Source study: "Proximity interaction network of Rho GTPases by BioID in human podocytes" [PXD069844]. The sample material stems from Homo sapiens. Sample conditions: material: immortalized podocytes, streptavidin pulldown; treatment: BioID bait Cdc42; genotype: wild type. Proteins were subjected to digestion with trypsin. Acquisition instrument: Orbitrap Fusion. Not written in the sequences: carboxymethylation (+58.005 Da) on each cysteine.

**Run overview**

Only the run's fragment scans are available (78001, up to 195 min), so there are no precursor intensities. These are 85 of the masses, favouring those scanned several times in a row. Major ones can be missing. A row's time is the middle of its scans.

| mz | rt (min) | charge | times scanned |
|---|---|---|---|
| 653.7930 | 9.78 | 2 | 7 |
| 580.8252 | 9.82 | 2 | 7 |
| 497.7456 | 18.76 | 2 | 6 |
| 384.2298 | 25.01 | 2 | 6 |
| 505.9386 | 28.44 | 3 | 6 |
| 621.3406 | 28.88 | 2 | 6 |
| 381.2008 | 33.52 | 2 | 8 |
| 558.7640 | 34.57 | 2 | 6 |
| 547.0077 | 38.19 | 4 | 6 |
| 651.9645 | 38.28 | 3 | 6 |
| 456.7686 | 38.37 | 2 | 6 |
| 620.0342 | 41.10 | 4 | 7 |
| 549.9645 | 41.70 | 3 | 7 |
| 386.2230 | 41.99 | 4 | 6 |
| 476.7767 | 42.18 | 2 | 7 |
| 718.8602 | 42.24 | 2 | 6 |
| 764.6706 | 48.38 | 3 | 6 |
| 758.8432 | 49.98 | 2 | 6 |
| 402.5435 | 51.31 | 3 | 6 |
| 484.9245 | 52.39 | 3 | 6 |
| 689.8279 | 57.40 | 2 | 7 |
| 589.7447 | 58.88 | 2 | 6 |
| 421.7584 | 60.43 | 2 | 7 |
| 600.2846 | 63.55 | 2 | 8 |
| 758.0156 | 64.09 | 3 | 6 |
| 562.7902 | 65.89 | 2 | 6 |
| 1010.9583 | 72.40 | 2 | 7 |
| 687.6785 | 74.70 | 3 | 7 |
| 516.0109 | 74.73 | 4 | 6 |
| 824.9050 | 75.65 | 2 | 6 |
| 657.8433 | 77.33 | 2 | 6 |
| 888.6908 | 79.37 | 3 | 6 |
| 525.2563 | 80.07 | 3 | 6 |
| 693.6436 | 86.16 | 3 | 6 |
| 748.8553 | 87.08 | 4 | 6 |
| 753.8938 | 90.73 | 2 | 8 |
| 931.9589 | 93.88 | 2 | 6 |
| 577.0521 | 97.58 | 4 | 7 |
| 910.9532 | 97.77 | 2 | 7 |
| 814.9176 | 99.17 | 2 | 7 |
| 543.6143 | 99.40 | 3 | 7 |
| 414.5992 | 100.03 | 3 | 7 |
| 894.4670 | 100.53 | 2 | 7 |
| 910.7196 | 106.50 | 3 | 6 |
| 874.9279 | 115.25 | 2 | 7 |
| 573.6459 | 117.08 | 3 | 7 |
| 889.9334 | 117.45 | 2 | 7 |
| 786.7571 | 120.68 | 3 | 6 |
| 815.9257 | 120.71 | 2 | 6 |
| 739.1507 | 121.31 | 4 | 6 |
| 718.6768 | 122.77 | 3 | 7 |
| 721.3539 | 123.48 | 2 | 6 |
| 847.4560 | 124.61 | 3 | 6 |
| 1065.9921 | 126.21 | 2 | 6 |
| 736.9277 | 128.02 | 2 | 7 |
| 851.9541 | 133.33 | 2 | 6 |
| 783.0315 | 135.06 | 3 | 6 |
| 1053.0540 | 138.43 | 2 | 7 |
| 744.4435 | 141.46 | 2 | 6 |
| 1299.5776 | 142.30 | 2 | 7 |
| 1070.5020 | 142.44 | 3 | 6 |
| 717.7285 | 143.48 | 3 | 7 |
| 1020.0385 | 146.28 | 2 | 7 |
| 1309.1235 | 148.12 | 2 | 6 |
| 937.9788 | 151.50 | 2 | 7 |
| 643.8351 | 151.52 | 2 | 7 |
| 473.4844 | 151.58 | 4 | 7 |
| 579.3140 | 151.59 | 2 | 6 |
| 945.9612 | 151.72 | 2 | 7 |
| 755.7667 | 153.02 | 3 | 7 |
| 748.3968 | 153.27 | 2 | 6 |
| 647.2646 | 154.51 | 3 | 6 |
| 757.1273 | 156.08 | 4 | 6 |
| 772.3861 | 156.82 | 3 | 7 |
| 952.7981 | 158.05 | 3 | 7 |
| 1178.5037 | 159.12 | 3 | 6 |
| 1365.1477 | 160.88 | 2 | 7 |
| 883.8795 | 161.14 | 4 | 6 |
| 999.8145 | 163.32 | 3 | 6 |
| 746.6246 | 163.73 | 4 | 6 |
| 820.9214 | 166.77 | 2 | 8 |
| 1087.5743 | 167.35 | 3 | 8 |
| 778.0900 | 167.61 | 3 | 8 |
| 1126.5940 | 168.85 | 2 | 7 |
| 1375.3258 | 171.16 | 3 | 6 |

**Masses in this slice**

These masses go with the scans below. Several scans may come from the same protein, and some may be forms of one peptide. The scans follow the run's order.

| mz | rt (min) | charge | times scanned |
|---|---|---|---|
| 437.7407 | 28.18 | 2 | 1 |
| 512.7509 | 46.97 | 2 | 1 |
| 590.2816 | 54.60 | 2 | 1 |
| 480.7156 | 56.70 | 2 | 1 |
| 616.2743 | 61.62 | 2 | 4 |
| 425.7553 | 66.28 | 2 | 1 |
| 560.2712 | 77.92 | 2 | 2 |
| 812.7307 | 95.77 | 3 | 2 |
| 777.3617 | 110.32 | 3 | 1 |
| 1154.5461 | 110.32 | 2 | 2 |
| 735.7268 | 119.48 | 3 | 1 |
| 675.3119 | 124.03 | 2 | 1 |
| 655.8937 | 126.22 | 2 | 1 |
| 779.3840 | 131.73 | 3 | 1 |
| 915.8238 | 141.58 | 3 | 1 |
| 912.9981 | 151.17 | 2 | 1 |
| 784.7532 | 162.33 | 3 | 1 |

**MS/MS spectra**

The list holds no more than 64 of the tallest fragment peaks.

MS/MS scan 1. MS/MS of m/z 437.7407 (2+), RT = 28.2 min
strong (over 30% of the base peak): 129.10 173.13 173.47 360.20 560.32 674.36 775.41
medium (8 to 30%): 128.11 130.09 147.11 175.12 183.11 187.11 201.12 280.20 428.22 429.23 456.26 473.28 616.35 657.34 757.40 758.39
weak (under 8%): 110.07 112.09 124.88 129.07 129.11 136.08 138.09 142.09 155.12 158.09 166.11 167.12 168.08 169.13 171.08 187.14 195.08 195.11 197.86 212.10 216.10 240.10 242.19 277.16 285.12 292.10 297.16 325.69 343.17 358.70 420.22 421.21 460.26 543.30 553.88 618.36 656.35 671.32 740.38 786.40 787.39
Annotated peaks: 112.09 imm R-NH3, 129.11 imm R, 158.09 y(1)-NH3, 173.13 a(2), 175.12 y(1), 183.11 b(2)-H2O, 201.12 b(2), 216.10 internal TN, 297.16 b(3)-H2O, 343.17 y(3)-NH3, 360.20 y(3), 429.23 parent-NH3++, 456.26 y(4)-NH3, 473.28 y(4), 560.32 y(5), 656.35 y(6)-H2O, 657.34 y(6)-NH3, 674.36 y(6), 757.40 y(7)-H2O, 758.39 y(7)-NH3, 775.41 y(7)
Top hit: VTNSLGQR
Estimated confidence: 0.99
Protein: Nectin-3 (NECTIN3, Q9NQS3)

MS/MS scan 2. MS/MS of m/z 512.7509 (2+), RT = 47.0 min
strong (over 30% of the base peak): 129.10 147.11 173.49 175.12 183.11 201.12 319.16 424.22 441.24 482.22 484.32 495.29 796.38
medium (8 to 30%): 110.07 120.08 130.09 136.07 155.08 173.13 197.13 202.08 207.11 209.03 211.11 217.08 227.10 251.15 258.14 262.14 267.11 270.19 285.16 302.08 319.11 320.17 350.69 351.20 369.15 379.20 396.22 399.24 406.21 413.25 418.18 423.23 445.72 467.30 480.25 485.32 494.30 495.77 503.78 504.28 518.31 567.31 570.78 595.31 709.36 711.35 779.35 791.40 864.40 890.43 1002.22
Annotated peaks: 129.10 y(1)-H2O, 130.09 y(1)-NH3, 136.07 imm Y, 147.11 y(1), 201.12 a(2), 211.11 b(2)-H2O, 262.14 y(2), 319.16 y(3), 482.22 y(4), 595.31 y(5), 709.36 y(6), 779.35 y(7)-NH3, 796.38 y(7)
Top hit: EVSNIYGDK
Estimated confidence: 0.99
Protein: Probable JmjC domain-containing histone demethylation protein 2C (JMJD1C, Q15652)

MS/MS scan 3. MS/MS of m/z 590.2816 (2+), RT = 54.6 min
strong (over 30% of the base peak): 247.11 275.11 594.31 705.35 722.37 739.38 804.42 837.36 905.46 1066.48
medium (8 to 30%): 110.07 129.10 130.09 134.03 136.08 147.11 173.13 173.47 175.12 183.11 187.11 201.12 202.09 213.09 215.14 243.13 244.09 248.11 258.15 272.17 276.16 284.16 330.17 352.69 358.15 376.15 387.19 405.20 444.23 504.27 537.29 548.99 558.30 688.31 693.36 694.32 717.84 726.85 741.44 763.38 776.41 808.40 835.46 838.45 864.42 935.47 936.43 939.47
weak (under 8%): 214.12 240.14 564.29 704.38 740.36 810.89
Annotated peaks: 129.10 y(1)-H2O, 130.09 y(1)-NH3, 147.11 y(1), 173.13 internal TV-CO, 183.11 internal TV-H2O, 187.11 internal SV, 201.12 internal TV, 214.12 internal VN, 247.11 a(2), 258.15 y(2)-H2O, 275.11 b(2), 276.16 y(2), 358.15 b(3)-H2O, 376.15 b(3), 387.19 y(3)-H2O, 405.20 y(3), 444.23 y(8)-H2O++, 504.27 y(4), 688.31 y(6)-NH3, 705.35 y(6), 804.42 y(7), 905.46 y(8), 1066.48 y(9)
Top hit: LCTVNSVEEK
Estimated confidence: 0.99
Protein: SWI/SNF-related matrix-associated actin-dependent regulator of chromatin subfamily A member 4 (SMARCA4, P51532) (or a close relative)

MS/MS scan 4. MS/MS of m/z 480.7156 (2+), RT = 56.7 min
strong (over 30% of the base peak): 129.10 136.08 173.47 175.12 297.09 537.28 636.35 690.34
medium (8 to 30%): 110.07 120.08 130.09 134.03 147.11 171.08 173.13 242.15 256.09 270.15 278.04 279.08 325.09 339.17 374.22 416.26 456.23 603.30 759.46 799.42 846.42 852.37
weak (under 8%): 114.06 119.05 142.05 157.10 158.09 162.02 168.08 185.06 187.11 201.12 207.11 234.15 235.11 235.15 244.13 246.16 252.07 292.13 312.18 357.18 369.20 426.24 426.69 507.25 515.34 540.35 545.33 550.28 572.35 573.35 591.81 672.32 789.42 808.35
Annotated peaks: 134.03 a(1), 136.08 imm Y, 158.09 y(1)-NH3, 175.12 y(1), 246.16 y(2), 292.13 internal YQ, 297.09 a(2), 325.09 b(2), 374.22 y(3), 537.28 y(4), 636.35 y(5), 799.42 y(6)
Top hit: CYVYQAR
Estimated confidence: 0.99
Protein: Myoferlin (MYOF, Q9NZM1)

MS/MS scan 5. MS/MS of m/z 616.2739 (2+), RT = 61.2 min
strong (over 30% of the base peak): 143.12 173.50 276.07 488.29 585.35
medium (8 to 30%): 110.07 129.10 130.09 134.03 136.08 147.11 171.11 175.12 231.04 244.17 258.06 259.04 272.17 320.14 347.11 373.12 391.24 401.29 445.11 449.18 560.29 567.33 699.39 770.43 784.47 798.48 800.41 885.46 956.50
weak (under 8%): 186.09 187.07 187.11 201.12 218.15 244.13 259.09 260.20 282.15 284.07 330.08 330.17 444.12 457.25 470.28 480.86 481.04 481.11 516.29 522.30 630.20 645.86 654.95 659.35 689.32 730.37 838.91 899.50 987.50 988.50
Annotated peaks: 129.10 y(1)-H2O, 130.09 y(1)-NH3, 134.03 a(1), 147.11 y(1), 186.09 internal NA, 187.07 internal AD, 258.06 b(2)-H2O, 259.04 b(2)-NH3, 276.07 b(2), 330.08 b(3)-NH3, 347.11 b(3), 391.24 y(3), 444.12 b(4)-H2O, 445.11 b(4)-NH3, 470.28 y(4)-H2O, 488.29 y(4), 585.35 y(5), 630.20 b(6)-NH3, 699.39 y(6), 770.43 y(7), 885.46 y(8), 956.50 y(9)
Top hit: CNADANPPPFK
Estimated confidence: 0.99
Protein: Nectin-3 (NECTIN3, Q9NQS3)

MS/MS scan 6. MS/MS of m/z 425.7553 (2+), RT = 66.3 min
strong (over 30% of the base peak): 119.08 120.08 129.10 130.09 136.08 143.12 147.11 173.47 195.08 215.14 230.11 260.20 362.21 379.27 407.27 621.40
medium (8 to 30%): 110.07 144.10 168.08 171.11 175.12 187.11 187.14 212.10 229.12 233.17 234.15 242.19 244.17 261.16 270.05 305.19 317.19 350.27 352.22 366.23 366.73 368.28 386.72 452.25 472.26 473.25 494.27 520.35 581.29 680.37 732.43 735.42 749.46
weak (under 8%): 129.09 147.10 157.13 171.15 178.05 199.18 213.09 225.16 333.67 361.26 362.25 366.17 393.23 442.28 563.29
Annotated peaks: 120.08 imm F, 129.10 y(1)-H2O, 130.09 y(1)-NH3, 147.11 y(1), 212.10 b(2)-H2O, 213.09 b(2)-NH3, 230.11 b(2), 242.19 y(2)-H2O, 260.20 y(2), 362.21 internal TIF, 366.23 y(6)-H2O++, 407.27 y(3), 520.35 y(4), 621.40 y(5), 732.43 y(6)-NH3, 749.46 y(6)
Top hit: TQTIFLK
Estimated confidence: 0.99
Protein: Myoferlin (MYOF, Q9NZM1)

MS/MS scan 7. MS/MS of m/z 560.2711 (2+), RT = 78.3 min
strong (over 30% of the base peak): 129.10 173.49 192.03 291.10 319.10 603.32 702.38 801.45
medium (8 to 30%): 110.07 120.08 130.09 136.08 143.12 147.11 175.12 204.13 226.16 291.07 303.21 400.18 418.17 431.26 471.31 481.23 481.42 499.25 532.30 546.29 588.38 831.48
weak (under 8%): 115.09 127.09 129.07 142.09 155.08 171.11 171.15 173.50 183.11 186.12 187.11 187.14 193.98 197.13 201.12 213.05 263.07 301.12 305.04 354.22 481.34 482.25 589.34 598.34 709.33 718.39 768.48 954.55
Annotated peaks: no assignments
Top hit: unidentified

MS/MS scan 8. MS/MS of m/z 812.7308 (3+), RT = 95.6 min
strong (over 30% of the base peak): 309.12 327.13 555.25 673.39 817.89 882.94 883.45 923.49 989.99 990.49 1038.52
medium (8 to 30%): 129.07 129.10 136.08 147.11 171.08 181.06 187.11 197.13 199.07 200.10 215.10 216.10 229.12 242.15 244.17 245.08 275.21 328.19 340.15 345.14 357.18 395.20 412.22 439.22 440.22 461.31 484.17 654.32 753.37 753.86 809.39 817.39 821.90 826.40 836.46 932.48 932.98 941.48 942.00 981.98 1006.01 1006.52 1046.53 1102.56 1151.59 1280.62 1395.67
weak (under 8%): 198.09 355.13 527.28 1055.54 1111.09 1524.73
Annotated peaks: 129.10 y(1)-H2O, 136.08 imm Y, 147.11 y(1), 187.11 internal SV, 198.09 internal SQ-H2O, 199.07 b(2)-H2O, 215.10 internal DV, 216.10 internal SQ, 229.12 internal ID, 242.15 internal QI, 245.08 internal DE, 275.21 y(2), 327.13 b(3)-H2O, 328.19 internal IDV, 345.14 b(3), 357.18 internal QID, 440.22 b(4)-H2O, 461.31 y(4), 555.25 b(5)-H2O, 654.32 b(6)-H2O, 673.39 y(6), 753.37 y(13)-H2O++, 753.86 y(13)-NH3++, 817.39 y(14)-H2O++, 817.89 y(14)-NH3++, 826.40 y(14)++, 836.46 y(7), 882.94 y(15)++, 883.45 y(15)++ 13C, 923.49 y(8), 932.48 y(16)++, 932.98 y(16)++ 13C, 989.99 y(17)++, 990.49 y(17)++ 13C, 1038.52 y(9), 1046.53 y(18)++, 1151.59 y(10), 1395.67 y(12)
Top hit: ESQIDVLQQDELDSYPDSVKK
Estimated confidence: 0.99
Protein: Nectin-3 (NECTIN3, Q9NQS3)

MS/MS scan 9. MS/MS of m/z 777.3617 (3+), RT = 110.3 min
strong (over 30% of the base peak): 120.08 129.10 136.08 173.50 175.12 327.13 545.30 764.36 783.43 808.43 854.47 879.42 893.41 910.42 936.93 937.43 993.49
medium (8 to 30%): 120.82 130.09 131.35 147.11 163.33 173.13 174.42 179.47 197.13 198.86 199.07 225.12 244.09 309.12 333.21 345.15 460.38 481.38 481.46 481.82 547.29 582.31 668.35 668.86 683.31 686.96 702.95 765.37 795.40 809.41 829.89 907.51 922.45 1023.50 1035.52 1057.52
Relative to scan 8, this peptide measures about 106.11 Da lighter. Shared peaks include scan 8's b(3) and y(1). Moved by the same mass, divided by the ion's charge: scan 8's y(15)++ to 829.89 (y(14)++ here), y(16)++ to 879.42 (y(15)++ here), y(17)++ to 936.93 (y(16)++ here), y(18)++ to 993.49 (y(17)++ here).
Annotated peaks: 129.10 y(1)-H2O, 130.09 y(1)-NH3, 136.08 imm Y, 147.11 y(1), 199.07 b(2)-H2O, 327.13 b(3)-H2O, 333.21 y(3), 345.15 b(3), 545.30 y(5), 795.40 y(7), 829.89 y(14)++, 879.42 y(15)++, 893.41 y(8)-NH3, 910.42 y(8), 936.93 y(16)++, 937.43 y(16)++ 13C, 993.49 y(17)++, 1023.50 y(9), 1057.52 y(18)++
Top hit: ESQIDVLQQDELDSYPDSVK + a sodium ion in place of a proton (+21.982 Da) (site open)
Estimated confidence: 0.90
Protein: Nectin-3 (NECTIN3, Q9NQS3)

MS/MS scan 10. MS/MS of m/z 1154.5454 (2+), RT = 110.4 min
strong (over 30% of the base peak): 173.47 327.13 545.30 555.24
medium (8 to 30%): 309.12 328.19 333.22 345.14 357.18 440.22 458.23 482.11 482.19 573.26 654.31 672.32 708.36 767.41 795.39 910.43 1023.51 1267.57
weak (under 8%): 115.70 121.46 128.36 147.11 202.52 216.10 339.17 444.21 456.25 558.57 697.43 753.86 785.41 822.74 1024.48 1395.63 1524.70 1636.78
Compared with scan 9, this peptide measures about 21.99 Da lighter. Shared peaks include scan 9's b(3), y(1), y(3), y(5), y(7), y(8) and y(9).
Annotated peaks: 147.11 y(1), 216.10 internal SQ, 327.13 b(3)-H2O, 328.19 internal IDV, 333.22 y(3), 345.14 b(3), 357.18 internal QID, 440.22 b(4)-H2O, 444.21 internal SQID, 456.25 internal QIDV, 458.23 b(4), 545.30 y(5), 555.24 b(5)-H2O, 573.26 b(5), 654.31 b(6)-H2O, 672.32 b(6), 708.36 y(6), 767.41 b(7)-H2O, 785.41 b(7), 795.39 y(7), 910.43 y(8), 1023.51 y(9), 1267.57 y(11), 1395.63 y(12), 1636.78 y(14)
Top hit: ESQIDVLQQDELDSYPDSVK
Estimated confidence: 0.99
Protein: Nectin-3 (NECTIN3, Q9NQS3)

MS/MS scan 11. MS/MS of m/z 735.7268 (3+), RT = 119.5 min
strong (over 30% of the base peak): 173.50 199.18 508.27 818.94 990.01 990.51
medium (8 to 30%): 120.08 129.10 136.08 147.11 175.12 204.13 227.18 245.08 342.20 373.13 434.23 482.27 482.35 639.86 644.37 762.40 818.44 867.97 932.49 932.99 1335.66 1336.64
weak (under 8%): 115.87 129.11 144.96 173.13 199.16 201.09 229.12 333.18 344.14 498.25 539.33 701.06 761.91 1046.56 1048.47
Annotated peaks: 129.10 y(1)-H2O, 136.08 imm Y, 147.11 y(1), 199.18 a(2), 204.13 y(2), 227.18 b(2), 229.12 internal ID, 245.08 internal DE, 333.18 y(3), 342.20 b(3), 434.23 y(4), 498.25 internal PLTEG, 639.86 y(11)++, 644.37 y(6), 818.44 y(14)++, 818.94 y(14)++ 13C, 867.97 y(15)++, 932.49 y(16)++, 932.99 y(16)++ 13C, 990.01 y(17)++, 990.51 y(17)++ 13C, 1046.56 y(18)++
Top hit: LIDEVIEDTRYTLPLTEGK
Estimated confidence: 0.99
Protein: Myoferlin (MYOF, Q9NZM1)

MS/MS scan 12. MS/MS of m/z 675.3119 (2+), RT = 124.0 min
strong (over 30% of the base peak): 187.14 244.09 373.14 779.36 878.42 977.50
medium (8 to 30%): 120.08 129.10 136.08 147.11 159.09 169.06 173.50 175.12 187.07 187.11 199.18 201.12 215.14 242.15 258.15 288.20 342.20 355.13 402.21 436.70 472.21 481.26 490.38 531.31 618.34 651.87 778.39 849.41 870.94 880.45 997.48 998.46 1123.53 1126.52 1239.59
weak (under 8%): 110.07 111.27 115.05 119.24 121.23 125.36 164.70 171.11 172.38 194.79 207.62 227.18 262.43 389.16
Annotated peaks: 115.05 internal GG, 159.09 imm W, 169.06 b(2)-H2O, 175.12 y(1), 187.07 b(2), 244.09 b(3), 288.20 y(2), 355.13 b(4)-H2O, 373.14 b(4), 472.21 b(5), 531.31 y(4), 618.34 y(5), 779.36 y(6), 878.42 y(7), 977.50 y(8)
Top hit: [+42.0106]-SGGEVVCSGWLR
Estimated confidence: 0.99
Protein: GRB2-associated-binding protein 1 (GAB1, Q13480)

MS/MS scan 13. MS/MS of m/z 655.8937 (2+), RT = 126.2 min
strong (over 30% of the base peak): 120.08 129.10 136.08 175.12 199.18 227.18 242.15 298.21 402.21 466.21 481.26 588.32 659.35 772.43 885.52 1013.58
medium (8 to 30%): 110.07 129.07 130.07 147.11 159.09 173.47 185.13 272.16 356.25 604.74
Annotated peaks: 175.12 y(1), 185.13 b(2), 298.21 b(3), 588.32 y(6), 659.35 y(7), 772.43 y(8), 885.52 y(9), 1013.58 y(10)
Top hit: ALIQILAAAAAER
Estimated confidence: 0.99
Protein: Poly(ADP-ribose) glycohydrolase (PARG, Q86W56)

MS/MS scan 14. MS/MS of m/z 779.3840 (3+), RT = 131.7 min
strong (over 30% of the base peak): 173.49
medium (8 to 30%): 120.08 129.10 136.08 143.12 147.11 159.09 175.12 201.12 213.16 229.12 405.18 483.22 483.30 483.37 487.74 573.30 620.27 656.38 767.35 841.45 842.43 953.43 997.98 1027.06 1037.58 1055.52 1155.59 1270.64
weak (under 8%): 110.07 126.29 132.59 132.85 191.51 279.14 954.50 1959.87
Annotated peaks: 120.08 imm F, 129.10 y(1)-H2O, 147.11 y(1), 159.09 imm W, 201.12 a(2), 229.12 b(2), 405.18 y(3), 620.27 y(5), 767.35 y(6), 953.43 y(7), 997.98 y(16)++, 1270.64 b(11)
Top hit: LDLPNRPETSFLWFTNPCK
Estimated confidence: 0.90
Protein: Myoferlin (MYOF, Q9NZM1)

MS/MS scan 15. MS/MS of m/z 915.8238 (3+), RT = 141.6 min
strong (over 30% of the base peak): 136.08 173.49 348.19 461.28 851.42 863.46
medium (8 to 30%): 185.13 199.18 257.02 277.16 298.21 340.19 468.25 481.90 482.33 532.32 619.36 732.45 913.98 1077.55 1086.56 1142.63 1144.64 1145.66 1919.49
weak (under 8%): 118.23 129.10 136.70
Annotated peaks: 129.10 y(1)-H2O, 136.08 imm Y, 185.13 b(2), 348.19 b(3), 461.28 b(4), 619.36 y(10)++, 1077.55 y(18)-H2O++, 1086.56 y(18)++
Top hit: LAYLLQQTDEYVANLTELVRQHK
Estimated confidence: 0.60
Protein: SWI/SNF-related matrix-associated actin-dependent regulator of chromatin subfamily A member 4 (SMARCA4, P51532), if the peptide is right

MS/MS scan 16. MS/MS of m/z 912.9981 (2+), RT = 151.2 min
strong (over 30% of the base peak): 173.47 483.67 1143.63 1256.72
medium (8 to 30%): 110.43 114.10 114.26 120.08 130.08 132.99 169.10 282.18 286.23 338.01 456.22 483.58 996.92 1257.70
Annotated peaks: 282.18 internal PAI, 456.22 b(5), 1143.63 y(10), 1256.72 y(11)
Top hit: TADPAILPNVLICLASR
Estimated confidence: 0.60
Protein: Schlafen family member 11 (SLFN11, Q7Z7L1), if the peptide is right

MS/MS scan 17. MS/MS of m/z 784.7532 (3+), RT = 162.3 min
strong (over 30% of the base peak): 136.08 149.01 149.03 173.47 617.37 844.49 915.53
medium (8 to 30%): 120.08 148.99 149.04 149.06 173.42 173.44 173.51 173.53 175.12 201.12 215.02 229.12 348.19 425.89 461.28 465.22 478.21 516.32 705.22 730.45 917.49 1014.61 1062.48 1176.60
Annotated peaks: 136.08 imm Y, 175.12 y(1), 348.19 b(3), 461.28 b(4), 516.32 y(4), 617.37 y(5), 730.45 y(6), 844.49 y(7), 915.53 y(8)
Top hit: LAYLLQQTDEYVANLTELVR
Estimated confidence: 0.90
Protein: SWI/SNF-related matrix-associated actin-dependent regulator of chromatin subfamily A member 4 (SMARCA4, P51532)

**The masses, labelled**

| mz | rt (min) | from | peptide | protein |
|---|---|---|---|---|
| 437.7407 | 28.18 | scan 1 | VTNSLGQR | NECTIN3 |
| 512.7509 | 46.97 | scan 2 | EVSNIYGDK | JMJD1C |
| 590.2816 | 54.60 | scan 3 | LCTVNSVEEK | SMARCA4 (or a close relative) |
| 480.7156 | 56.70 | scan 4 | CYVYQAR | MYOF |
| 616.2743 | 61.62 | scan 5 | CNADANPPPFK | NECTIN3 |
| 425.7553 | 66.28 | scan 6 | TQTIFLK | MYOF |
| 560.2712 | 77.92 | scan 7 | unlabelled | - |
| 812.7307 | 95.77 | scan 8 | ESQIDVLQQDELDSYPDSVKK | NECTIN3 |
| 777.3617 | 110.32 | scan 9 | ESQIDVLQQDELDSYPDSVK plus a sodium ion in place of a proton (+21.982 Da), site not determined | NECTIN3 |
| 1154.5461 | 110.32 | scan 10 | ESQIDVLQQDELDSYPDSVK | NECTIN3 |
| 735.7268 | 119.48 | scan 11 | LIDEVIEDTRYTLPLTEGK | MYOF |
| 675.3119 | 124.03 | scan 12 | [+42.0106]-SGGEVVCSGWLR | GAB1 |
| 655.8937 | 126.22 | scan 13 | ALIQILAAAAAER | PARG |
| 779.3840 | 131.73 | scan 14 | LDLPNRPETSFLWFTNPCK | MYOF |
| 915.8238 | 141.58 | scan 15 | LAYLLQQTDEYVANLTELVRQHK (uncertain) | SMARCA4, if the peptide is right |
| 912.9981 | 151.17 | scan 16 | TADPAILPNVLICLASR (uncertain) | SLFN11, if the peptide is right |
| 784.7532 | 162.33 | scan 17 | LAYLLQQTDEYVANLTELVR | SMARCA4 |

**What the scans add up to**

- Scans 1, 5, 8, 9 and 10: 4 peptides of Nectin-3 (NECTIN3, Q9NQS3). These scans cover residues 291-301, 340-347 and 452-472 of its 549 residues.
- Scans 3 and 17: 2 peptides of SWI/SNF-related matrix-associated actin-dependent regulator of chromatin subfamily A member 4 (SMARCA4, P51532). These scans cover residues 550-569 and 1204-1213 of its 1647 residues. 1 of the peptides could also come from a close relative. Scan 15 may belong here too.
- Scans 4, 6, 11 and 14: 4 peptides of Myoferlin (MYOF, Q9NZM1). These scans cover residues 694-712, 813-819, 1143-1149 and 1996-2014 of its 2061 residues.